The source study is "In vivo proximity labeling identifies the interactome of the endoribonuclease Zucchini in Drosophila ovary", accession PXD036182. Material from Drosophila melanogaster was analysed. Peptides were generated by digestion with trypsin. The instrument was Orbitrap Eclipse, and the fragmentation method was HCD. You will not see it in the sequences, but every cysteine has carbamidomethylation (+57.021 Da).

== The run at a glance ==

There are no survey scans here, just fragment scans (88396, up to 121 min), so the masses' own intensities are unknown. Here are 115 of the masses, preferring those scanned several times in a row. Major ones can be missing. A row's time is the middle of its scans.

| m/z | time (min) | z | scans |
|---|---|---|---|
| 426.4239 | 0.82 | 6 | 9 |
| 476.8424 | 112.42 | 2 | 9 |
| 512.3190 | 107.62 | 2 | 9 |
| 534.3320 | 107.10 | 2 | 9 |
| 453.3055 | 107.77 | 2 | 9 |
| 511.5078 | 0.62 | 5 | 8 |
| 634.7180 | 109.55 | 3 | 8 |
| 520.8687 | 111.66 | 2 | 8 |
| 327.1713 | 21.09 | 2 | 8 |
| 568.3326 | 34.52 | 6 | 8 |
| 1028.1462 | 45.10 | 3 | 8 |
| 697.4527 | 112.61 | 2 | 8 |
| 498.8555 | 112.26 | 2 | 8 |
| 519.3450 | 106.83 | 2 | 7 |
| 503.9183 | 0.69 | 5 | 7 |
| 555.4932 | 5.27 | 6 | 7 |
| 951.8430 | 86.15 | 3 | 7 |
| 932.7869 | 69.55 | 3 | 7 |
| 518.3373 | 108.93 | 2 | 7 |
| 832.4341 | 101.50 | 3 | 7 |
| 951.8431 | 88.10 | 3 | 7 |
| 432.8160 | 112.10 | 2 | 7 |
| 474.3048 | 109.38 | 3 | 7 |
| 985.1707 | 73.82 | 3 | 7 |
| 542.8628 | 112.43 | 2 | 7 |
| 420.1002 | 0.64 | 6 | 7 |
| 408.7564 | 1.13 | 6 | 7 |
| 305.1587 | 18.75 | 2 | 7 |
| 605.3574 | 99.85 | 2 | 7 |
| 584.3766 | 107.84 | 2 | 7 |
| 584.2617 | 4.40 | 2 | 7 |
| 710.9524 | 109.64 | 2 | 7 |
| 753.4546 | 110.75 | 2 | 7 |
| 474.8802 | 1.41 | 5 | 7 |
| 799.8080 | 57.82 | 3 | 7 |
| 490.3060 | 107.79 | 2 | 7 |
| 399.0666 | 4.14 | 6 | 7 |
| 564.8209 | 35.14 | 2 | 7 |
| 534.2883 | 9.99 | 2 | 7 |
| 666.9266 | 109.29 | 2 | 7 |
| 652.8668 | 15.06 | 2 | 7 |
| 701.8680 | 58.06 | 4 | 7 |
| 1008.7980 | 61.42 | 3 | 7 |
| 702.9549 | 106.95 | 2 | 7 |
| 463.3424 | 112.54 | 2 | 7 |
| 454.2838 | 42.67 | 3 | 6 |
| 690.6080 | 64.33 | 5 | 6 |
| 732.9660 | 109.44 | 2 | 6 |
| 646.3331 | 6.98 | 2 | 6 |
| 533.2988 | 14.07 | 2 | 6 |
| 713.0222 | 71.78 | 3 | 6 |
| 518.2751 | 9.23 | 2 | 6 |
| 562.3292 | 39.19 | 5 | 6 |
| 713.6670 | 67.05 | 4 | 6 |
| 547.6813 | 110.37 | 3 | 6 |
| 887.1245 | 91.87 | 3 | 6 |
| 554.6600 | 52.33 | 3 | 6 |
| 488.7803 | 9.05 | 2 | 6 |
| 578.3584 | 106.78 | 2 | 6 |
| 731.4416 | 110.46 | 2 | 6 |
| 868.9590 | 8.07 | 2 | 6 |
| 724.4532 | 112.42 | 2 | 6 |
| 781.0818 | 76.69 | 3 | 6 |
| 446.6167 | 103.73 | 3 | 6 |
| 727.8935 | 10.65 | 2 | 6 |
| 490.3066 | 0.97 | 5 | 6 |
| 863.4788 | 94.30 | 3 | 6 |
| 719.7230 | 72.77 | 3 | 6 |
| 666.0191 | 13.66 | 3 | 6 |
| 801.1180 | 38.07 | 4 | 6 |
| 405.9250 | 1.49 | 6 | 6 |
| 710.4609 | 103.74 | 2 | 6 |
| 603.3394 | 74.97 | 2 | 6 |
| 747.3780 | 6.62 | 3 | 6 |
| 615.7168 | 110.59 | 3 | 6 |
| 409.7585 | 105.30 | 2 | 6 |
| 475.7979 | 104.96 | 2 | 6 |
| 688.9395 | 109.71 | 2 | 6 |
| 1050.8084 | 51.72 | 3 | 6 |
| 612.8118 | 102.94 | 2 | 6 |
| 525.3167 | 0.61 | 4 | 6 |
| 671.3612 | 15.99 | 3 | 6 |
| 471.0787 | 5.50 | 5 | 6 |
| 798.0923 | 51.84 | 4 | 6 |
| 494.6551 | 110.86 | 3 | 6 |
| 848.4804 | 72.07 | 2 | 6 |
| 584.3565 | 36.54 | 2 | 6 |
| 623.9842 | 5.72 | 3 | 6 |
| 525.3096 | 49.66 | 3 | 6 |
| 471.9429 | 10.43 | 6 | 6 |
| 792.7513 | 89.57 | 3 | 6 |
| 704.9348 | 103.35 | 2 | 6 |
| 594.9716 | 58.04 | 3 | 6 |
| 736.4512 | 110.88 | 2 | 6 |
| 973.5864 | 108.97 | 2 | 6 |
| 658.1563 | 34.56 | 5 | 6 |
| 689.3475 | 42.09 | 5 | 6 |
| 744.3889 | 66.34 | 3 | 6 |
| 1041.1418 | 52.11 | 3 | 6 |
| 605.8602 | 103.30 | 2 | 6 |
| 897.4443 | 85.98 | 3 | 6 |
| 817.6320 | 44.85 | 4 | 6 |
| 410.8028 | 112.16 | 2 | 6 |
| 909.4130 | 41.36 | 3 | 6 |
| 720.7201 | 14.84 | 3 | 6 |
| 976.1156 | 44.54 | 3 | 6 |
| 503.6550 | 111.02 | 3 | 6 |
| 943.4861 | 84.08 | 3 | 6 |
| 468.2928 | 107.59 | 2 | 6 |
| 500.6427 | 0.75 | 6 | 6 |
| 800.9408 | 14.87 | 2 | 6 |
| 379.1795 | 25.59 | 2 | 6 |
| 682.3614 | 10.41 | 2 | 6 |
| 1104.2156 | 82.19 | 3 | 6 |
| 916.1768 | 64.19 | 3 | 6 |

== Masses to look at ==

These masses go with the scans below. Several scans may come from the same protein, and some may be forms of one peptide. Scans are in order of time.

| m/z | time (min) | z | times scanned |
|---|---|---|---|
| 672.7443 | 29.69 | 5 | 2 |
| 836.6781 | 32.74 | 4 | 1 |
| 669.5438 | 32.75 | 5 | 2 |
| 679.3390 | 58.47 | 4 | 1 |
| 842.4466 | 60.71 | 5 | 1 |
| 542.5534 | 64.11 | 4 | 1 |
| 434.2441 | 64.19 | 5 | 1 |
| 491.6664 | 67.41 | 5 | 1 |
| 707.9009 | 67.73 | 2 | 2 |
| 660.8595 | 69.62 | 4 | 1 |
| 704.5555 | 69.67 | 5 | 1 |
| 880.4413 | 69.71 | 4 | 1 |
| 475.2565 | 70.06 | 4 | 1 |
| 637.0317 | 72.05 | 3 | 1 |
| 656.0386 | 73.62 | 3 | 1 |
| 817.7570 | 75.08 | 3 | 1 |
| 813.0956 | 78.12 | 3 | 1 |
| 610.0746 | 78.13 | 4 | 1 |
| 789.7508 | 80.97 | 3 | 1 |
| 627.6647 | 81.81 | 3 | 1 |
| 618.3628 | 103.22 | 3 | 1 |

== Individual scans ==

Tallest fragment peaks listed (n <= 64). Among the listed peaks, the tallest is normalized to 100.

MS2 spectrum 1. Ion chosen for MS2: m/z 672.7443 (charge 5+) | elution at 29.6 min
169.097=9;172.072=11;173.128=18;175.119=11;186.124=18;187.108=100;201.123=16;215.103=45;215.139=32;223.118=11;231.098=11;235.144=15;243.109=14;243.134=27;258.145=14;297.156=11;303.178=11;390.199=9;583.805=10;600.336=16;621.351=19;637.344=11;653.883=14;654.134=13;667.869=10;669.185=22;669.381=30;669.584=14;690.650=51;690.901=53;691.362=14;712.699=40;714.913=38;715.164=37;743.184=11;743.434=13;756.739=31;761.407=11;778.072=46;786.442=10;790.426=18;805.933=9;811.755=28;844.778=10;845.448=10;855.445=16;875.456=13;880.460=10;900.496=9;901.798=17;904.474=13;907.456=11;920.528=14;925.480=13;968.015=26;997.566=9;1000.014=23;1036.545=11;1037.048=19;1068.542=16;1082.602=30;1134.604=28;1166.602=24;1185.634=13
Peptide call: DVLEEAGNVTPVHGKYYM[Oxidation]LASQYYRRVGK
Est. probability: 90%
Alternatives: -
From: 26S proteasome non-ATPase regulatory subunit 13 (Rpn9, Q7KMP8)
Peaks accounted for: 907.456 = y14++ | 1000.014 = y16++ | 1068.542 = y17++ | 712.699 = y17+++ | 1166.602 = y19++ | 778.072 = y19+++ | 811.755 = y20+++ | 844.778 = y21+++ | 901.798 = y23+++ | 925.480 = y24+++ | 215.103 = b2 | 186.124 = y2-H2O | 875.456 = y14-CH4SO++ | 968.015 = y16-CH4SO++ | 1036.545 = y17-CH4SO++ | 1134.604 = y19-CH4SO++ | 187.108 = a2 | 243.109 = int(AGN) | 1037.048 = y17-CH4SO++ isotope

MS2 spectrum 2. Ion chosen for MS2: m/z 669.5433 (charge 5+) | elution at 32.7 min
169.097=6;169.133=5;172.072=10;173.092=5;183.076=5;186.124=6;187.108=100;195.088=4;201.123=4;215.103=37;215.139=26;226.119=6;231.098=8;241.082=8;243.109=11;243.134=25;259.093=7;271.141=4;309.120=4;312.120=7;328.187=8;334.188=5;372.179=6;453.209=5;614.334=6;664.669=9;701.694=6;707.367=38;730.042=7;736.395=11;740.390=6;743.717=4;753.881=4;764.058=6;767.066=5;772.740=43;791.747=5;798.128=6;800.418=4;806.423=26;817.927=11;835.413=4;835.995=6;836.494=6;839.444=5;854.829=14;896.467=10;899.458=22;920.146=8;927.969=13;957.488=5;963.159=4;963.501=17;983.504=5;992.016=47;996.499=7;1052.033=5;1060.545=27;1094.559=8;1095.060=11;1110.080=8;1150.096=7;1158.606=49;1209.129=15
Relative to scan 1, this peptide measures about 16.00 Da lighter. Shared peaks include that scan's b2. Shifted by that mass, divided by the ion's charge: scan 1's y14++ to 899.458, y16++ to 992.016, y17++ to 1060.545, y17+++ to 707.367, y19++ to 1158.606.
Peptide call: DVLEEAGNVTPVHGKYYMLASQYYRRVGK
Est. probability: 99%
Alternatives: -
From: 26S proteasome non-ATPase regulatory subunit 13 (Rpn9, Q7KMP8)
Peaks accounted for: 614.334 = y10++ | 736.395 = y12++ | 817.927 = y13++ | 899.458 = y14++ | 963.501 = y15++ | 992.016 = y16++ | 1060.545 = y17++ | 707.367 = y17+++ | 1110.080 = y18++ | 740.390 = y18+++ | 1158.606 = y19++ | 772.740 = y19+++ | 1209.129 = y20++ | 806.423 = y20+++ | 839.444 = y21+++ | 896.467 = y23+++ | 920.146 = y24+++ | 963.159 = y25+++ | 215.103 = b2 | 328.187 = b3 | 186.124 = y2-H2O | 983.504 = y16-NH3++ | 1052.033 = y17-NH3++ | 1150.096 = y19-NH3++ | 187.108 = a2 | 172.072 = int(GN) | 195.088 = int(HG) | 201.123 = int(VT) | 215.139 = int(LE-CO) | 231.098 = int(EE-CO) | 241.082 = int(EE-H2O) | 243.109 = int(AGN) | 243.134 = int(LE) | 259.093 = int(EE) | 271.141 = int(GNV) | 334.188 = int(PVH) | 372.179 = int(LEE)

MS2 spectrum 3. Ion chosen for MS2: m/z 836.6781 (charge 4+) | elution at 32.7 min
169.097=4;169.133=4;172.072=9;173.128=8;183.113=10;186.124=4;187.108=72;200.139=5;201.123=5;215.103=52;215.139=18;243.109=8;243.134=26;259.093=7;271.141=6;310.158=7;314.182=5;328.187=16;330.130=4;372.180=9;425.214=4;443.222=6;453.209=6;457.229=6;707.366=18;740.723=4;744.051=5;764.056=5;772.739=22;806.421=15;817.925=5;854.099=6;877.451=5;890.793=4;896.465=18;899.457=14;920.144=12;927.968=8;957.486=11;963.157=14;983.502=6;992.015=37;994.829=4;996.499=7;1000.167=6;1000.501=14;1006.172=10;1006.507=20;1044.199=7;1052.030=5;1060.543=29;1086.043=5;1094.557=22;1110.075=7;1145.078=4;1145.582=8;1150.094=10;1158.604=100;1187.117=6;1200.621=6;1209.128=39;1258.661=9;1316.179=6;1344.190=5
The same neutral mass as scan 2, at another charge and at about the same time. Recurring here: scan 2's y18++, y19++, y19+++, y20++, y20+++, y23+++, y24+++ and y25+++.
Peptide call: DVLEEAGNVTPVHGKYYMLASQYYRRVGK
Est. probability: 99%
Alternatives: -
From: 26S proteasome non-ATPase regulatory subunit 13 (Rpn9, Q7KMP8)
Peaks accounted for: 817.925 = y13++ | 899.457 = y14++ | 992.015 = y16++ | 1060.543 = y17++ | 707.366 = y17+++ | 1110.075 = y18++ | 1158.604 = y19++ | 772.739 = y19+++ | 1209.128 = y20++ | 806.421 = y20+++ | 1258.661 = y21++ | 877.451 = y22+++ | 1344.190 = y23++ | 896.465 = y23+++ | 920.144 = y24+++ | 963.157 = y25+++ | 1006.172 = y26+++ | 215.103 = b2 | 328.187 = b3 | 457.229 = b4 | 186.124 = y2-H2O | 983.502 = y16-NH3++ | 1052.030 = y17-NH3++ | 1150.094 = y19-NH3++ | 1200.621 = y20-NH3++ | 187.108 = a2 | 172.072 = int(GN) | 173.128 = int(VT-CO) | 183.113 = int(VT-H2O) | 201.123 = int(VT) | 215.139 = int(LE-CO) | 243.109 = int(AGN) | 243.134 = int(LE) | 259.093 = int(EE) | 271.141 = int(GNV) | 330.130 = int(EEA) | 1006.507 = y26+++ isotope

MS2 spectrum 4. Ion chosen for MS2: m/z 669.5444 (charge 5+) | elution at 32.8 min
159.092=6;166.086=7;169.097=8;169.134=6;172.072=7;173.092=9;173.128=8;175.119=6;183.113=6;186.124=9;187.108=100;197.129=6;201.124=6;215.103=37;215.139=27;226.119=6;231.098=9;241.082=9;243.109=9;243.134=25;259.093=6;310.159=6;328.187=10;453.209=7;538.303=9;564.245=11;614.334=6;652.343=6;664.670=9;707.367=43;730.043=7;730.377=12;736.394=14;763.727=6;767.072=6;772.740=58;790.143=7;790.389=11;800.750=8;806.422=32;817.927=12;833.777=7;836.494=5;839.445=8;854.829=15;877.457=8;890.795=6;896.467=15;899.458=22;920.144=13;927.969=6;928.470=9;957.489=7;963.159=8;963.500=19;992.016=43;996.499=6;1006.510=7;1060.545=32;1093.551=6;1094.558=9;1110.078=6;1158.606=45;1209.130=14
Same neutral mass as scan 3, in a different charge state and at about the same time. Shared peaks include that scan's y19++, y19+++, y20++, y20+++, y22+++, y23+++, y24+++ and y25+++.
Peptide call: DVLEEAGNVTPVHGKYYMLASQYYRRVGK
Est. probability: 99%
Alternatives: -
From: 26S proteasome non-ATPase regulatory subunit 13 (Rpn9, Q7KMP8)
Peaks accounted for: 614.334 = y10++ | 736.394 = y12++ | 817.927 = y13++ | 899.458 = y14++ | 963.500 = y15++ | 992.016 = y16++ | 1060.545 = y17++ | 707.367 = y17+++ | 1110.078 = y18++ | 1158.606 = y19++ | 772.740 = y19+++ | 1209.130 = y20++ | 806.422 = y20+++ | 839.445 = y21+++ | 877.457 = y22+++ | 896.467 = y23+++ | 920.144 = y24+++ | 963.159 = y25+++ | 215.103 = b2 | 328.187 = b3 | 186.124 = y2-H2O | 187.108 = a2 | 169.134 = int(PV-CO) | 172.072 = int(GN) | 173.128 = int(VT-CO) | 183.113 = int(VT-H2O) | 197.129 = int(PV) | 201.124 = int(VT) | 215.139 = int(LE-CO) | 231.098 = int(EE-CO) | 241.082 = int(EE-H2O) | 243.109 = int(AGN) | 243.134 = int(LE) | 259.093 = int(EE)

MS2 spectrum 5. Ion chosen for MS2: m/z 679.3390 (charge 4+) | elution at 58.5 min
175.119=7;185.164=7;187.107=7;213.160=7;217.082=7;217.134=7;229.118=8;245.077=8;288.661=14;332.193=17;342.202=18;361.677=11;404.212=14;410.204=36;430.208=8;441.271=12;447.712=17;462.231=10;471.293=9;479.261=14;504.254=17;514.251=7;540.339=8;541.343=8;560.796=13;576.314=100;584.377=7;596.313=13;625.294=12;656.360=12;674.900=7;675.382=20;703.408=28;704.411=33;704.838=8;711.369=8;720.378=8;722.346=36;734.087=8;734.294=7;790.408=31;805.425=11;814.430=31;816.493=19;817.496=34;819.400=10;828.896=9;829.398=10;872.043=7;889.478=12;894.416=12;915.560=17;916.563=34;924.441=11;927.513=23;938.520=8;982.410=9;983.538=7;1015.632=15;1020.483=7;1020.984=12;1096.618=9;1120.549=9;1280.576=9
Peptide call: DEVKALSALMTFKCACVDVPFGGAK
Est. probability: 99%
Alternatives: -
From: Glutamate dehydrogenase, mitochondrial (Gdh, P54385)
Peaks accounted for: 332.193 = y4 | 479.261 = y5 | 576.314 = y6 | 288.661 = y6++ | 675.382 = y7 | 790.408 = y8 | 889.478 = y9 | 1120.549 = y11 | 1280.576 = y12 | 704.838 = y13++ | 828.896 = y15++ | 894.416 = y16++ | 245.077 = b2 | 656.360 = b6 | 814.430 = b8 | 927.513 = b9 | 1020.483 = b18++ | 462.231 = y5-NH3 | 1020.984 = y19-H2O++ | 217.082 = a2 | 430.208 = int(PFGGA) | 829.398 = y15++ isotope
Another precursor seems to contribute: LDIVVIGSVVVSR, 2+, precursor 678.42. Ions: 175.119 = y1 | 229.118 = b2 | 342.202 = b3 | 441.271 = b4 | 540.339 = b5 | 703.408 = y7 | 816.493 = y8 | 915.560 = y9

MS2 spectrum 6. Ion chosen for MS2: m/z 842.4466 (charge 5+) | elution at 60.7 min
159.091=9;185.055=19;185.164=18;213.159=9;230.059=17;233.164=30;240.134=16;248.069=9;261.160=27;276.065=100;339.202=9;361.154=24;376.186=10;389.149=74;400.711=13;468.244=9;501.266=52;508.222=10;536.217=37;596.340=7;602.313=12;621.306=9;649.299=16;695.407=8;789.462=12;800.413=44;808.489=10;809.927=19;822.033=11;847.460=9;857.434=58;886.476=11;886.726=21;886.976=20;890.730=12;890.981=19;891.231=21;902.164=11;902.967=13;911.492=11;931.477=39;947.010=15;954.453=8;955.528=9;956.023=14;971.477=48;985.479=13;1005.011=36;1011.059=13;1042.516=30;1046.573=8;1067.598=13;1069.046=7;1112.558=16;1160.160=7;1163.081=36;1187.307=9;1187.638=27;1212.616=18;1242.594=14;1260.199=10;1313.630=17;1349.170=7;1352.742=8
Peptide call: CDIFIPAAVEKVITSENANRIQAKIIAEAANGPTTPAADK
Est. probability: 90%
Alternatives: -
From: Glutamate dehydrogenase, mitochondrial (Gdh, P54385)
Peaks accounted for: 501.266 = y5 | 602.313 = y6 | 800.413 = y8 | 400.711 = y8++ | 857.434 = y9 | 971.477 = y10 | 1042.516 = y11 | 1242.594 = y13 | 1313.630 = y14 | 1187.307 = y35+++ | 276.065 = b2 | 389.149 = b3 | 536.217 = b4 | 649.299 = b5 | 954.453 = y10-NH3 | 248.069 = a2 | 361.154 = a3 | 508.222 = a4 | 621.306 = a5 | 185.164 = int(VI-CO) | 213.159 = int(VI) | 233.164 = int(IF-CO) | 240.134 = int(PAA) | 261.160 = int(IF) | 339.202 = int(PAAV) | 376.186 = int(DIF) | 468.244 = int(PAAVE) | 596.340 = int(PAAVEK) | 1187.638 = y35+++ isotope

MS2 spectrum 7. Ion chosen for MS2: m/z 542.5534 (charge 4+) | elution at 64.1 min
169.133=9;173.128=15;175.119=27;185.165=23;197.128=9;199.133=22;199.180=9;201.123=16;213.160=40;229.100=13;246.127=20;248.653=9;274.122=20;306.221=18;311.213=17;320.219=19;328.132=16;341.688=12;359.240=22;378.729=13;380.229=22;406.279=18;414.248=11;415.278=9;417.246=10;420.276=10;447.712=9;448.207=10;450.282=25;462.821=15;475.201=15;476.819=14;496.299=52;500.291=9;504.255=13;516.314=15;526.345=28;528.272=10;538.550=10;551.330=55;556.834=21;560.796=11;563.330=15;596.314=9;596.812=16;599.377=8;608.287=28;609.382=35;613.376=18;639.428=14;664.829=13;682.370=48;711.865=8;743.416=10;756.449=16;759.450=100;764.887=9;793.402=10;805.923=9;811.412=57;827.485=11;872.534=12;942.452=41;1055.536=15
Peptide call: LRQKISLLCLMEMTFKR
Est. probability: 99%
Alternatives: -
From: 26S proteasome non-ATPase regulatory subunit 13 (Rpn9, Q7KMP8)
Peaks accounted for: 175.119 = y1 | 450.282 = y3 | 551.330 = y4 | 682.370 = y5 | 341.688 = y5++ | 811.412 = y6 | 942.452 = y7 | 1055.536 = y8 | 528.272 = y8++ | 608.287 = y9++ | 664.829 = y10++ | 764.887 = y12++ | 526.345 = b4 | 639.428 = b5 | 320.219 = b5++ | 420.276 = b7++ | 476.819 = b8++ | 556.834 = b9++ | 613.376 = b10++ | 743.416 = b12++ | 793.402 = y6-H2O | 311.213 = b5-H2O++ | 173.128 = int(IS-CO) | 201.123 = int(IS) | 246.127 = int(LC-CO) | 274.122 = int(LC) | 500.291 = int(LLCL)

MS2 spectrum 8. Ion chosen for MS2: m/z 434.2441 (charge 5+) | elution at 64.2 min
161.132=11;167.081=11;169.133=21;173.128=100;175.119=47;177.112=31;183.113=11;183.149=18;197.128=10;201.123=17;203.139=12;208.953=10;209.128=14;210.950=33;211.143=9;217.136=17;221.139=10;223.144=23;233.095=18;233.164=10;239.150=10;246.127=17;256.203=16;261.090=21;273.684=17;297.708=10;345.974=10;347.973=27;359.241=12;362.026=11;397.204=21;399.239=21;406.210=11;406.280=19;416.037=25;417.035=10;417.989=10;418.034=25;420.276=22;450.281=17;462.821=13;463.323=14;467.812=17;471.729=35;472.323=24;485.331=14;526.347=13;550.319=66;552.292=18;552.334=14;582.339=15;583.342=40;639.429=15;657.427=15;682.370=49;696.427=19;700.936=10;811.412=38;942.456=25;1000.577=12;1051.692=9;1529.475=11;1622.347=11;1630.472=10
Same neutral mass as scan 7, in a different charge state and at about the same time. Shared peaks include that scan's b4, b5, b7++, y1, y3, y5, y6 and y7.
Peptide call: LRQKISLLCLMEMTFKR
Est. probability: 99%
Alternatives: -
From: 26S proteasome non-ATPase regulatory subunit 13 (Rpn9, Q7KMP8)
Peaks accounted for: 175.119 = y1 | 450.281 = y3 | 682.370 = y5 | 811.412 = y6 | 406.210 = y6++ | 942.456 = y7 | 471.729 = y7++ | 526.347 = b4 | 639.429 = b5 | 420.276 = b7++ | 397.204 = y6-H2O++ | 467.812 = b8-H2O++

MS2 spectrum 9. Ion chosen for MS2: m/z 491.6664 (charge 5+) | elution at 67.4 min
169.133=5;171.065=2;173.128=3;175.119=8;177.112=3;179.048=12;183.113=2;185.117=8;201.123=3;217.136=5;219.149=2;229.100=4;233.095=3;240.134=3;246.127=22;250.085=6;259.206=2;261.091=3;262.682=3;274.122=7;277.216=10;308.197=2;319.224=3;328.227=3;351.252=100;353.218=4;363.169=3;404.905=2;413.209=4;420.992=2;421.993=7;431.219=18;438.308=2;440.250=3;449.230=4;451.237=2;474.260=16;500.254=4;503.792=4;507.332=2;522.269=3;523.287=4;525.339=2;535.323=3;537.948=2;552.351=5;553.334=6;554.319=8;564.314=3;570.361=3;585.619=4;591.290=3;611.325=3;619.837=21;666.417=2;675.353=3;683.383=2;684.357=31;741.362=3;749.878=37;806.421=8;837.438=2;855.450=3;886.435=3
Peptide call: QKISLLCLMEMTFKRSAIER
Est. probability: 90%
Alternatives: -
From: 26S proteasome non-ATPase regulatory subunit 13 (Rpn9, Q7KMP8)
Peaks accounted for: 175.119 = y1 | 503.792 = y8++ | 554.319 = y9++ | 619.837 = y10++ | 684.357 = y11++ | 749.878 = y12++ | 500.254 = y12+++ | 806.421 = y13++ | 537.948 = y13+++ | 886.435 = y14++ | 591.290 = y14+++ | 570.361 = b5 | 611.325 = y10-NH3++ | 675.353 = y11-H2O++ | 741.362 = y12-NH3++ | 240.134 = b2-NH3 | 353.218 = b3-NH3 | 177.112 = b3-NH3++ | 440.250 = b4-NH3 | 552.351 = b5-H2O | 553.334 = b5-NH3 | 666.417 = b6-NH3

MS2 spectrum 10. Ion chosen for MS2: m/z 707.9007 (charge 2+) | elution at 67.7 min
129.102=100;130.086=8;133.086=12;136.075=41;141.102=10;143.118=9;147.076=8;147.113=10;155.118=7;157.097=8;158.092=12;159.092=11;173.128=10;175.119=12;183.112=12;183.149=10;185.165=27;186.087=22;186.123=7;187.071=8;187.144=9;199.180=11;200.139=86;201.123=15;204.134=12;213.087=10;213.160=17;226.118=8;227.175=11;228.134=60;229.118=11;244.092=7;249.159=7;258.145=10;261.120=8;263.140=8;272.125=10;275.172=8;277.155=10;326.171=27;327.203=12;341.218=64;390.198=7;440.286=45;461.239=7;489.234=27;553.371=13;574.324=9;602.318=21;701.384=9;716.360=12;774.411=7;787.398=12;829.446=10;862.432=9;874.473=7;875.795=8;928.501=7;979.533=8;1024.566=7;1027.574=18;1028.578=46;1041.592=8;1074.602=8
Peptide call: NILVIPDLYINAG
Est. probability: 99%
Alternatives: -
From: Glutamate dehydrogenase, mitochondrial (Gdh, P54385)
Peaks accounted for: 147.076 = y2 | 261.120 = y3 | 862.432 = y8 | 228.134 = b2 | 341.218 = b3 | 440.286 = b4 | 553.371 = b5 | 1041.592 = b9 | 244.092 = y3-NH3 | 1024.566 = b9-NH3 | 200.139 = a2 | 326.171 = int(IPD) | 489.234 = int(PDLY) | 602.318 = int(PDLYI) | 716.360 = int(PDLYIN) | 136.075 = Y immonium

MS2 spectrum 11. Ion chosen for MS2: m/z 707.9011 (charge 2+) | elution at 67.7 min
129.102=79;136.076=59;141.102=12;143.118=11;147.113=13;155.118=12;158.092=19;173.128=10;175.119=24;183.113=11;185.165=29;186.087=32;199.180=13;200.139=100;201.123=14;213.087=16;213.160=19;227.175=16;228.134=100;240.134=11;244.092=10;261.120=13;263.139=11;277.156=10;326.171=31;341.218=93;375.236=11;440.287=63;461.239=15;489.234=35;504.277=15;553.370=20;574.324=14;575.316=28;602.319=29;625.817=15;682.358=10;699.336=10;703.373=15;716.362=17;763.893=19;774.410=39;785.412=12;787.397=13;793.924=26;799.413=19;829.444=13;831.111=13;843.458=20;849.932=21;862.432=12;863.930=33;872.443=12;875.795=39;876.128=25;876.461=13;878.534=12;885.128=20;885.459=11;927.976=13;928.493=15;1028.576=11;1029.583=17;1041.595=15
The same precursor as scan 10 and at about the same time. Recurring here: scan 10's b2, b3, b4, b5, b9, y3 and y8.
Peptide call: NILVIPDLYINAG
Est. probability: 99%
Alternatives: -
From: Glutamate dehydrogenase, mitochondrial (Gdh, P54385)
Peaks accounted for: 261.120 = y3 | 862.432 = y8 | 228.134 = b2 | 341.218 = b3 | 440.287 = b4 | 553.370 = b5 | 878.534 = b8 | 1041.595 = b9 | 244.092 = y3-NH3 | 200.139 = a2 | 326.171 = int(IPD) | 489.234 = int(PDLY) | 602.319 = int(PDLYI) | 716.362 = int(PDLYIN) | 136.076 = Y immonium

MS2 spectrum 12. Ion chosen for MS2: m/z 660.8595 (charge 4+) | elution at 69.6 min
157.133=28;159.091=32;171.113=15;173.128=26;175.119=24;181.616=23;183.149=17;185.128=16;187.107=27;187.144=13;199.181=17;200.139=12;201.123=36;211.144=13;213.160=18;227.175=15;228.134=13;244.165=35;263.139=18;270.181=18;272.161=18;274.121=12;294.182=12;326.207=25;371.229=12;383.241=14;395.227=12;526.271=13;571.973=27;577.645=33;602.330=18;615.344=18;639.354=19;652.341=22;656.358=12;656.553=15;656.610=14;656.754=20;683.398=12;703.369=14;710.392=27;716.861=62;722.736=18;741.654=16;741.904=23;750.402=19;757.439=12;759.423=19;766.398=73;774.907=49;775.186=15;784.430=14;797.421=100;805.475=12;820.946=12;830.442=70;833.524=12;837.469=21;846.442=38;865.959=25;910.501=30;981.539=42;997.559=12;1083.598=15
Peptide call: GGIRFSLDVSRDEVKALSALMTFK
Est. probability: 99%
Alternatives: -
From: Glutamate dehydrogenase, mitochondrial (Gdh, P54385)
Peaks accounted for: 294.182 = y2 | 395.227 = y3 | 526.271 = y4 | 639.354 = y5 | 710.392 = y6 | 797.421 = y7 | 910.501 = y8 | 981.539 = y9 | 228.134 = b3 | 846.442 = b8 | 652.341 = b12++ | 716.861 = b13++ | 766.398 = b14++ | 830.442 = b15++ | 865.959 = b16++ | 577.645 = b16+++ | 615.344 = b17+++ | 200.139 = a3 | 656.358 = parent-H2O++++ | 656.610 = parent-NH3++++ | 157.133 = int(AL-CO) | 171.113 = int(GI) | 173.128 = int(SL-CO) | 185.128 = int(AL) | 187.107 = int(VS) | 201.123 = int(SL) | 272.161 = int(ALS)

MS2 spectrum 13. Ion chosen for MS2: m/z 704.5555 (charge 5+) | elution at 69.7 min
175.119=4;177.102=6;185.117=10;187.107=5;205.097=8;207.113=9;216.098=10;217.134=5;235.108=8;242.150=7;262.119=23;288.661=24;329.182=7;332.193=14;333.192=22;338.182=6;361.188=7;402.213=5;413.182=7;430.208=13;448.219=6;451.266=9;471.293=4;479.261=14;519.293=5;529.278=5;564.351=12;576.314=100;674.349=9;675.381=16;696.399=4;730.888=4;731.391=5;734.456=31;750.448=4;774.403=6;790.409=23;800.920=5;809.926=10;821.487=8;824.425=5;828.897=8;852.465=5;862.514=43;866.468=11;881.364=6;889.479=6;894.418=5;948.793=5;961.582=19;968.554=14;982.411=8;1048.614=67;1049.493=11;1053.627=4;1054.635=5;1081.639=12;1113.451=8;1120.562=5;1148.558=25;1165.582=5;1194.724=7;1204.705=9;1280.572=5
Against scan 5, this peptide measures about 804.41 Da heavier. Recurring here: scan 5's y6, y6++, y7, y8, y9, y12, y15++ and y16++. Moved by the same mass: that scan's b2 to 1049.493 (b9 here).
Peptide call: FSLDVSRDEVKALSALMTFKCACVDVPFGGAK
Est. probability: 99%
Alternatives: -
From: Glutamate dehydrogenase, mitochondrial (Gdh, P54385)
Peaks accounted for: 332.193 = y4 | 479.261 = y5 | 576.314 = y6 | 288.661 = y6++ | 675.381 = y7 | 790.409 = y8 | 889.479 = y9 | 1280.572 = y12 | 828.897 = y15++ | 894.418 = y16++ | 235.108 = b2 | 1049.493 = b9 | 1148.558 = b10 | 674.349 = b12++ | 730.888 = b13++ | 774.403 = b14++ | 809.926 = b15++ | 866.468 = b16++ | 948.793 = b25+++ | 800.920 = b15-H2O++ | 207.113 = a2 | 1120.562 = a10 | 187.107 = int(VS) | 430.208 = int(PFGGA) | 731.391 = b13++ isotope
Another precursor seems to contribute: GFGVSVQGIIIYR, 2+, precursor 704.90. Ions: 175.119 = y1 | 205.097 = b2 | 262.119 = b3 | 338.182 = y2 | 361.188 = b4 | 448.219 = b5 | 451.266 = y3 | 564.351 = y4 | 734.456 = y6 | 862.514 = y7 | 961.582 = y8 | 1048.614 = y9 | 1204.705 = y11

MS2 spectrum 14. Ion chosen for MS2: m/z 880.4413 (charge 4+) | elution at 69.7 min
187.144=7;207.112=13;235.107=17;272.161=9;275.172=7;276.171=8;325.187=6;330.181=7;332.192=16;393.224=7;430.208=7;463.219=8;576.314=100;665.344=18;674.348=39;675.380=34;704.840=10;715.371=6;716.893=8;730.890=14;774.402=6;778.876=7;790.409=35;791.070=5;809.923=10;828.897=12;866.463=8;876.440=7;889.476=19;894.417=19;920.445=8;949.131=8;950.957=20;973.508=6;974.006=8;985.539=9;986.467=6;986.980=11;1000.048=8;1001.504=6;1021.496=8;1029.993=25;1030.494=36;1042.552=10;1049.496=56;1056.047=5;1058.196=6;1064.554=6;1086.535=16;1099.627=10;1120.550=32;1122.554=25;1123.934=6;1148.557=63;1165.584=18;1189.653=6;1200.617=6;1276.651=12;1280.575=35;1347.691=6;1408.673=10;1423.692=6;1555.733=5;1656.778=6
The same neutral mass as scan 13, at another charge and at about the same time. The peaks in common include scan 13's y4, y6, y7, y8, y9, y12, y15++ and y16++.
Peptide call: FSLDVSRDEVKALSALMTFKCACVDVPFGGAK
Est. probability: 99%
Alternatives: -
From: Glutamate dehydrogenase, mitochondrial (Gdh, P54385)
Peaks accounted for: 275.172 = y3 | 332.192 = y4 | 576.314 = y6 | 675.380 = y7 | 790.409 = y8 | 889.476 = y9 | 1120.550 = y11 | 1280.575 = y12 | 1408.673 = y13 | 704.840 = y13++ | 1555.733 = y14 | 1656.778 = y15 | 828.897 = y15++ | 894.417 = y16++ | 950.957 = y17++ | 1029.993 = y19++ | 1086.535 = y20++ | 791.070 = y22+++ | 235.107 = b2 | 463.219 = b4 | 920.445 = b8 | 1049.496 = b9 | 1148.557 = b10 | 1276.651 = b11 | 1347.691 = b12 | 674.348 = b12++ | 730.890 = b13++ | 774.402 = b14++ | 809.923 = b15++ | 866.463 = b16++ | 1056.047 = b19++ | 330.181 = b3-H2O | 665.344 = b12-H2O++ | 973.508 = b18-H2O++ | 974.006 = b18-NH3++ | 207.112 = a2 | 1021.496 = a9 | 272.161 = int(ALS) | 276.171 = int(FK) | 430.208 = int(PFGGA) | 1030.494 = y19++ isotope

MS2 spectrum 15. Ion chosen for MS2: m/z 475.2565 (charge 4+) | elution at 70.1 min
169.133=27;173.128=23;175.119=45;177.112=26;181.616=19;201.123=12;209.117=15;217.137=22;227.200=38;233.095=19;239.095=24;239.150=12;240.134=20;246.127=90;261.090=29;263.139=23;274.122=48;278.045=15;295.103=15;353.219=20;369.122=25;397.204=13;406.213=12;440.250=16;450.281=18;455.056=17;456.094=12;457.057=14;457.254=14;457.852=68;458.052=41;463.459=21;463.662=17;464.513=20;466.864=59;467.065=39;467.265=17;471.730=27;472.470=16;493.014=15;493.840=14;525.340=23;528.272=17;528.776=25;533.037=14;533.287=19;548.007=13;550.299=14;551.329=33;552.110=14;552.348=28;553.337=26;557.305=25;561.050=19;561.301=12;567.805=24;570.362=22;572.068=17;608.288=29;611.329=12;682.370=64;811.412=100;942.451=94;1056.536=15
Compared with scan 8, the neutral mass is about 269.19 Da lighter. Recurring here: that scan's y1, y3, y5, y6, y6++, y7 and y7++.
Peptide call: QKISLLCLMEMTFKR
Est. probability: 99%
Alternatives: -
From: 26S proteasome non-ATPase regulatory subunit 13 (Rpn9, Q7KMP8)
Peaks accounted for: 175.119 = y1 | 450.281 = y3 | 551.329 = y4 | 682.370 = y5 | 811.412 = y6 | 406.213 = y6++ | 942.451 = y7 | 471.730 = y7++ | 528.272 = y8++ | 608.288 = y9++ | 570.362 = b5 | 397.204 = y6-H2O++ | 239.150 = b2-H2O | 240.134 = b2-NH3 | 353.219 = b3-NH3 | 177.112 = b3-NH3++ | 440.250 = b4-NH3 | 552.348 = b5-H2O | 553.337 = b5-NH3

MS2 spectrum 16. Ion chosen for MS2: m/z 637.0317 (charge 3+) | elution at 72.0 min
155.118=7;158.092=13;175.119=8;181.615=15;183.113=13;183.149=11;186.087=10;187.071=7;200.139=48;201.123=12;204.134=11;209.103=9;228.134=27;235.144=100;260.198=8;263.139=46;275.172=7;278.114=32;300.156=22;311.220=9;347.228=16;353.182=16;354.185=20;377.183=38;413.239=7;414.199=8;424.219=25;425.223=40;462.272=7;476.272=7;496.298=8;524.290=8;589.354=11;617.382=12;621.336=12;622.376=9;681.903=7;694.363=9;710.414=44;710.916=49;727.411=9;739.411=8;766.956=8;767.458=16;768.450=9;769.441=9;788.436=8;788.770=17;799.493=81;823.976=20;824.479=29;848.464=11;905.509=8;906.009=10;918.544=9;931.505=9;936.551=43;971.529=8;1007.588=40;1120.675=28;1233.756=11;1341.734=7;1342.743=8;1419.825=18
Peptide call: VYNIGELLAHPILESLK
Est. probability: 99%
Alternatives: -
From: 26S proteasome non-ATPase regulatory subunit 13 (Rpn9, Q7KMP8)
Peaks accounted for: 260.198 = y2 | 347.228 = y3 | 476.272 = y4 | 589.354 = y5 | 799.493 = y7 | 936.551 = y8 | 1007.588 = y9 | 1120.675 = y10 | 1233.756 = y11 | 617.382 = y11++ | 681.903 = y12++ | 1419.825 = y13 | 710.414 = y13++ | 766.956 = y14++ | 823.976 = y15++ | 905.509 = y16++ | 263.139 = b2 | 377.183 = b3 | 918.544 = y8-H2O | 235.144 = a2 | 183.113 = int(SL-H2O) | 187.071 = int(GE) | 200.139 = int(NI-CO) | 201.123 = int(SL) | 209.103 = int(AH) | 228.134 = int(NI) | 278.114 = int(YN) | 300.156 = int(IGE) | 413.239 = int(IGEL) | 414.199 = int(NIGE) | 710.916 = y13++ isotope | 824.479 = y15++ isotope | 906.009 = y16++ isotope

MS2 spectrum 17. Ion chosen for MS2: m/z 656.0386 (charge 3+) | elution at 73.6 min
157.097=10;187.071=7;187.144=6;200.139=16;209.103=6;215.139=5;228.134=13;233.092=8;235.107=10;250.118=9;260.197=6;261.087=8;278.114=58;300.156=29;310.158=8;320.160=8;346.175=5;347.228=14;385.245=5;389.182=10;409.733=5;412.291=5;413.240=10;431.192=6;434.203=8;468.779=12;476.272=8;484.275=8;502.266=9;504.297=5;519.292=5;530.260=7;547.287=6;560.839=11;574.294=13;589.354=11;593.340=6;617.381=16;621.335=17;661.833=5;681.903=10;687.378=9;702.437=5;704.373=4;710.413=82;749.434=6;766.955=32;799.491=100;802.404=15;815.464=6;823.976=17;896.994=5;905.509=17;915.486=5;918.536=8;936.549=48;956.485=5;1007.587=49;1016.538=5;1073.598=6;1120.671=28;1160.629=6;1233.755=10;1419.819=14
Compared with scan 16, this peptide measures about 57.02 Da heavier. Shared peaks include scan 16's y11, y11++, y12++, y13, y13++, y14++, y15++ and y16++. Moved by the same mass: that scan's b2 to 320.160 (b3 here), b3 to 434.203 (b4 here).
Peptide call: GVYNIGELLAHPILESLK
Est. probability: 99%
Alternatives: -
From: 26S proteasome non-ATPase regulatory subunit 13 (Rpn9, Q7KMP8)
Peaks accounted for: 260.197 = y2 | 347.228 = y3 | 476.272 = y4 | 589.354 = y5 | 702.437 = y6 | 799.491 = y7 | 936.549 = y8 | 468.779 = y8++ | 1007.587 = y9 | 504.297 = y9++ | 1120.671 = y10 | 560.839 = y10++ | 1233.755 = y11 | 617.381 = y11++ | 681.903 = y12++ | 1419.819 = y13 | 710.413 = y13++ | 766.955 = y14++ | 823.976 = y15++ | 905.509 = y16++ | 157.097 = b2 | 320.160 = b3 | 434.203 = b4 | 547.287 = b5 | 918.536 = y8-H2O | 815.464 = y15-NH3++ | 896.994 = y16-NH3++ | 530.260 = b5-NH3 | 519.292 = a5 | 187.071 = int(GE) | 200.139 = int(NI-CO) | 209.103 = int(AH) | 228.134 = int(NI) | 250.118 = int(YN-CO) | 278.114 = int(YN) | 300.156 = int(IGE) | 413.240 = int(IGEL)

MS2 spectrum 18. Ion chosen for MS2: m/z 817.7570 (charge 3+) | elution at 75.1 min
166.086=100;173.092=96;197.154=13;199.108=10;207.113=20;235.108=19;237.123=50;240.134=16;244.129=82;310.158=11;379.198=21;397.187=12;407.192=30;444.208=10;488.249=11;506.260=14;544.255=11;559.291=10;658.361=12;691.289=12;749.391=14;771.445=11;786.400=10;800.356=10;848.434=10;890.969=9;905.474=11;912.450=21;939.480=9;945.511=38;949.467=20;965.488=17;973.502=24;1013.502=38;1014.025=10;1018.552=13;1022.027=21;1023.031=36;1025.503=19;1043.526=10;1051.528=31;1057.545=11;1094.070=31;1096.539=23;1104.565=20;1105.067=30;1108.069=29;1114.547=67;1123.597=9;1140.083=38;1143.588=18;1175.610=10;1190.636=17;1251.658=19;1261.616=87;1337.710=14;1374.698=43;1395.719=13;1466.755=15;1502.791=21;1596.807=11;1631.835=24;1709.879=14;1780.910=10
Peptide call: TAAYVNSIEKIFTTYRDAGLAF
Est. probability: 99%
Alternatives: -
From: Glutamate dehydrogenase, mitochondrial (Gdh, P54385)
Peaks accounted for: 166.086 = y1 | 237.123 = y2 | 749.391 = y7 | 912.450 = y8 | 1013.502 = y9 | 1114.547 = y10 | 1261.616 = y11 | 1374.698 = y12 | 1502.791 = y13 | 1631.835 = y14 | 973.502 = y17++ | 1104.565 = y19++ | 1140.083 = y20++ | 1175.610 = y21++ | 173.092 = b2 | 244.129 = b3 | 407.192 = b4 | 506.260 = b5 | 949.467 = b9 | 1190.636 = b11 | 1337.710 = b12 | 1023.031 = b18++ | 1051.528 = b19++ | 1108.069 = b20++ | 1143.588 = b21++ | 1096.539 = y10-H2O | 488.249 = b5-H2O | 1014.025 = b18-H2O++ | 379.198 = a4 | 207.113 = int(AY-CO) | 235.108 = int(AY) | 444.208 = int(NSIE) | 1105.067 = y19++ isotope

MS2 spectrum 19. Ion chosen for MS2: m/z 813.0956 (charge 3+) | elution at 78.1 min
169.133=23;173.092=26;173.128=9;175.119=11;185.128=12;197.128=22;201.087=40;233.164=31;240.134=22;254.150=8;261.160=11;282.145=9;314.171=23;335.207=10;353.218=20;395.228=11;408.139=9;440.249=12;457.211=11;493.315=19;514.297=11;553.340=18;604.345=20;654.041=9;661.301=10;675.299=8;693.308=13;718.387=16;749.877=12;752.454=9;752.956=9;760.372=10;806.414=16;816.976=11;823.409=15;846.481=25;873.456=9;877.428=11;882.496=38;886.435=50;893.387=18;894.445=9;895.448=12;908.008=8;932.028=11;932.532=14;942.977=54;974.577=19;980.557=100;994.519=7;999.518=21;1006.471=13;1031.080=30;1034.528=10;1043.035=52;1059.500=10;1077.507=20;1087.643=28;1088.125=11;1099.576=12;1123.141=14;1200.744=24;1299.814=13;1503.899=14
Relative to scan 9, the neutral mass is about 17.03 Da lighter. The peaks in common include scan 9's y1, y12++, y13++ and y14++.
Peptide call: [Gln->pyro-Glu]-QKISLLCLMEMTFKRSAIER
Est. probability: 90%
Alternatives: -
From: 26S proteasome non-ATPase regulatory subunit 13 (Rpn9, Q7KMP8)
Peaks accounted for: 175.119 = y1 | 749.877 = y12++ | 806.414 = y13++ | 886.435 = y14++ | 942.977 = y15++ | 999.518 = y16++ | 1043.035 = y17++ | 1099.576 = y18++ | 240.134 = b2 | 353.218 = b3 | 440.249 = b4 | 877.428 = y14-H2O++ | 1034.528 = y17-NH3++ | 335.207 = b3-H2O
Another precursor seems to contribute: AELATDEYLALTPVMEGFVILKKNPNFVK, 4+, precursor 813.44. Ions: 201.087 = b2 | 314.171 = b3 | 604.345 = y5 | 718.387 = y6 | 846.481 = y7 | 893.387 = b8 | 974.577 = y8 | 1006.471 = b9 | 1077.507 = b10 | 1200.744 = y10 | 1299.814 = y11 | 1503.899 = y13

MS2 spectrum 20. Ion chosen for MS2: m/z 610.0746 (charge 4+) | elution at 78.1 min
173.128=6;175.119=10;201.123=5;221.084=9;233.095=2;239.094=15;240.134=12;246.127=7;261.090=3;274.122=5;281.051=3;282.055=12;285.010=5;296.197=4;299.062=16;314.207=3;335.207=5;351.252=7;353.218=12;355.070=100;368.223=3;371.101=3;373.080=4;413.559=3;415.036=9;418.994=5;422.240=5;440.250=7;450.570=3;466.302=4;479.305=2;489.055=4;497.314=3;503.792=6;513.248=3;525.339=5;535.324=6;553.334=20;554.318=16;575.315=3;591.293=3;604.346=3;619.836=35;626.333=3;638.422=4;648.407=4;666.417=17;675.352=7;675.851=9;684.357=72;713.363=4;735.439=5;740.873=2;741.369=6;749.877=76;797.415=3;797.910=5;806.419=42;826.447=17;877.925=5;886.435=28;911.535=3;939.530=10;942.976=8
The same neutral mass as scan 19, in a different charge state and at about the same time. Shared peaks include scan 19's b2, b3, b4, y1, y12++, y13++, y14++ and y15++.
Peptide call: [Gln->pyro-Glu]-QKISLLCLMEMTFKRSAIER
Est. probability: 99%
Alternatives: -
From: 26S proteasome non-ATPase regulatory subunit 13 (Rpn9, Q7KMP8)
Peaks accounted for: 175.119 = y1 | 575.315 = y5 | 503.792 = y8++ | 554.318 = y9++ | 619.836 = y10++ | 413.559 = y10+++ | 684.357 = y11++ | 749.877 = y12++ | 806.419 = y13++ | 886.435 = y14++ | 591.293 = y14+++ | 942.976 = y15++ | 240.134 = b2 | 353.218 = b3 | 440.250 = b4 | 553.334 = b5 | 666.417 = b6 | 826.447 = b7 | 939.530 = b8 | 675.352 = y11-H2O++ | 675.851 = y11-NH3++ | 740.873 = y12-H2O++ | 741.369 = y12-NH3++ | 797.415 = y13-H2O++ | 797.910 = y13-NH3++ | 877.925 = y14-NH3++ | 335.207 = b3-H2O | 422.240 = b4-H2O | 535.324 = b5-H2O | 648.407 = b6-H2O | 525.339 = a5 | 638.422 = a6 | 911.535 = a8 | 173.128 = int(IS-CO) | 201.123 = int(IS) | 233.095 = int(MT) | 246.127 = int(LC-CO) | 261.090 = int(ME) | 274.122 = int(LC) | 296.197 = int(ISL-H2O) | 314.207 = int(ISL)

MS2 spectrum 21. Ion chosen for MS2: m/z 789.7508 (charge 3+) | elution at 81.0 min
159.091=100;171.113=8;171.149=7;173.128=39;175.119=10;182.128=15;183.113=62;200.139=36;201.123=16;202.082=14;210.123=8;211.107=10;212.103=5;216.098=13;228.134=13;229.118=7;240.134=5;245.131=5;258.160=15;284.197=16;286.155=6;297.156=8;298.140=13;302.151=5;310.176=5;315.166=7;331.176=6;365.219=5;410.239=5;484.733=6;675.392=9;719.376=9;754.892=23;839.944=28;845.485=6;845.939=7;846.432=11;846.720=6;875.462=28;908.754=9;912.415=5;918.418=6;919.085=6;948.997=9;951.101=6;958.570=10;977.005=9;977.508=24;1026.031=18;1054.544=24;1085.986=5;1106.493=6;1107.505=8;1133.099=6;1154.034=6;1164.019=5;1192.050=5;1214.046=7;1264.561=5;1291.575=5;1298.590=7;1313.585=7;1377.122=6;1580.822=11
Peptide call: GILMLMQPCDHIIEIAFPLR
Est. probability: 90%
Alternatives: -
From: Glutamate dehydrogenase, mitochondrial (Gdh, P54385)
Peaks accounted for: 175.119 = y1 | 845.485 = y7 | 958.570 = y8 | 1580.822 = y13 | 977.005 = y16++ | 171.113 = b2 | 284.197 = b3 | 845.939 = y14-H2O++ | 846.432 = y14-NH3++

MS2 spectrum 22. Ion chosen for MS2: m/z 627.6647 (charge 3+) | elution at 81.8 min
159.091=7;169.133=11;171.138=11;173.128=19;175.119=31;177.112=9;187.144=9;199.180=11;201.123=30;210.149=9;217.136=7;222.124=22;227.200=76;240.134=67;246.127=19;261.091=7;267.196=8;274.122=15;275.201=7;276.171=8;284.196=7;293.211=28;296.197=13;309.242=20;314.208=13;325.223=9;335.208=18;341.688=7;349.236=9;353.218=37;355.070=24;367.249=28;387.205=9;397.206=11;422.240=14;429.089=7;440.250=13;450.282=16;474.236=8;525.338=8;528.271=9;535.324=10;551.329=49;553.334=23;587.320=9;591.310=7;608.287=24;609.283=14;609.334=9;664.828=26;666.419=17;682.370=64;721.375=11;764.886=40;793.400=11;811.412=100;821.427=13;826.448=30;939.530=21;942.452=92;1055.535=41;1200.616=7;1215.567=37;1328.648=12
Compared with scan 15, the neutral mass is about 17.02 Da lighter. Recurring here: that scan's y1, y3, y4, y5, y6, y7, y8++ and y9++. Moved by the same mass: scan 15's b5 to 553.334.
Peptide call: [Gln->pyro-Glu]-QKISLLCLMEMTFKR
Est. probability: 99%
Alternatives: -
From: 26S proteasome non-ATPase regulatory subunit 13 (Rpn9, Q7KMP8)
Peaks accounted for: 175.119 = y1 | 450.282 = y3 | 551.329 = y4 | 276.171 = y4++ | 682.370 = y5 | 341.688 = y5++ | 811.412 = y6 | 942.452 = y7 | 1055.535 = y8 | 528.271 = y8++ | 1215.567 = y9 | 608.287 = y9++ | 1328.648 = y10 | 664.828 = y10++ | 721.375 = y11++ | 764.886 = y12++ | 821.427 = y13++ | 240.134 = b2 | 353.218 = b3 | 177.112 = b3++ | 440.250 = b4 | 553.334 = b5 | 666.419 = b6 | 826.448 = b7 | 939.530 = b8 | 793.400 = y6-H2O | 397.206 = y6-H2O++ | 222.124 = b2-H2O | 335.208 = b3-H2O | 422.240 = b4-H2O | 535.324 = b5-H2O | 591.310 = b10-H2O++ | 325.223 = a3 | 525.338 = a5 | 173.128 = int(IS-CO) | 201.123 = int(IS) | 246.127 = int(LC-CO) | 261.091 = int(ME) | 274.122 = int(LC) | 296.197 = int(ISL-H2O) | 314.208 = int(ISL) | 387.205 = int(LLC) | 474.236 = int(SLLC)

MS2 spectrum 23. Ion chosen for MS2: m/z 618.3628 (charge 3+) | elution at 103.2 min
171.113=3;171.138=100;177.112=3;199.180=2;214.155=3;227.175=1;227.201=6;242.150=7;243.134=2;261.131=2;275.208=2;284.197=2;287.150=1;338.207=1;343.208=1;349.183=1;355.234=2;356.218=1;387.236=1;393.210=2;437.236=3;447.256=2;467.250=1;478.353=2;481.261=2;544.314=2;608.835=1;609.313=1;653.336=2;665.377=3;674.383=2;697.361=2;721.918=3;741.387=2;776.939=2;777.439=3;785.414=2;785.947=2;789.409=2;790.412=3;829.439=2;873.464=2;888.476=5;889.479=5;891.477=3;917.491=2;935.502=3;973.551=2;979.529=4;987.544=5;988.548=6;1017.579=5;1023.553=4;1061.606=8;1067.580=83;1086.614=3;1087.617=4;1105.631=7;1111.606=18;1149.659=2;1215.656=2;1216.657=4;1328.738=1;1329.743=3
Peptide call: GLIQILEVVVDNIGDKK
Est. probability: 90%
Alternatives: -
From: 26S proteasome non-ATPase regulatory subunit 13 (Rpn9, Q7KMP8)
Peaks accounted for: 275.208 = y2 | 447.256 = y4 | 674.383 = y6 | 789.409 = y7 | 888.476 = y8 | 987.544 = y9 | 1086.614 = y10 | 1215.656 = y11 | 1328.738 = y12 | 171.113 = b2 | 284.197 = b3 | 776.939 = y14-NH3++ | 777.439 = y14-NH3++ isotope | 889.479 = y8 isotope | 988.548 = y9 isotope

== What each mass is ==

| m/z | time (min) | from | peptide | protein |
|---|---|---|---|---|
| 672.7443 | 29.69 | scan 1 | DVLEEAGNVTPVHGKYYM[Oxidation]LASQYYRRVGK | Rpn9 |
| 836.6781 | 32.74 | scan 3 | DVLEEAGNVTPVHGKYYMLASQYYRRVGK | Rpn9 |
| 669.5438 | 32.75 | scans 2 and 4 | DVLEEAGNVTPVHGKYYMLASQYYRRVGK | Rpn9 |
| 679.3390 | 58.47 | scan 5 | DEVKALSALMTFKCACVDVPFGGAK | Gdh |
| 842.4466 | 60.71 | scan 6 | CDIFIPAAVEKVITSENANRIQAKIIAEAANGPTTPAADK | Gdh |
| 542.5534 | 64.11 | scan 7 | LRQKISLLCLMEMTFKR | Rpn9 |
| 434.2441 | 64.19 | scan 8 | LRQKISLLCLMEMTFKR | Rpn9 |
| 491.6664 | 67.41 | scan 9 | QKISLLCLMEMTFKRSAIER | Rpn9 |
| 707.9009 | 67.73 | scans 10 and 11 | NILVIPDLYINAG | Gdh |
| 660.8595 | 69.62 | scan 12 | GGIRFSLDVSRDEVKALSALMTFK | Gdh |
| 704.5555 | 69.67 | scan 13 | FSLDVSRDEVKALSALMTFKCACVDVPFGGAK | Gdh |
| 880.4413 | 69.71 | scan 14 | FSLDVSRDEVKALSALMTFKCACVDVPFGGAK | Gdh |
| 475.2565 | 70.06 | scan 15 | QKISLLCLMEMTFKR | Rpn9 |
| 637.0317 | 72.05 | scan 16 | VYNIGELLAHPILESLK | Rpn9 |
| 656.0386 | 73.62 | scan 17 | GVYNIGELLAHPILESLK | Rpn9 |
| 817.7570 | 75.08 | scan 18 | TAAYVNSIEKIFTTYRDAGLAF | Gdh |
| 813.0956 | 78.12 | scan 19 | [Gln->pyro-Glu]-QKISLLCLMEMTFKRSAIER | Rpn9 |
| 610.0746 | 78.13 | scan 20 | [Gln->pyro-Glu]-QKISLLCLMEMTFKRSAIER | Rpn9 |
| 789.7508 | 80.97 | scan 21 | GILMLMQPCDHIIEIAFPLR | Gdh |
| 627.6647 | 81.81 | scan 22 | [Gln->pyro-Glu]-QKISLLCLMEMTFKR | Rpn9 |
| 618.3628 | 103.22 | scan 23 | GLIQILEVVVDNIGDKK | Rpn9 |

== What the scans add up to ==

- Scans 1, 2, 3, 4, 7, 8, 9, 15, 16, 17, 19, 20, 22 and 23: 7 peptides of 26S proteasome non-ATPase regulatory subunit 13 (Rpn9, Q7KMP8). These scans cover residues 80-96, 146-174, 214-231 and 273-294 of its 382 residues.
- Scans 5, 6, 10, 11, 12, 13, 14, 18 and 21: 7 peptides of Glutamate dehydrogenase, mitochondrial (Gdh, P54385). These scans cover residues 95-114, 139-174, 368-407, 413-425 and 541-562 of its 562 residues.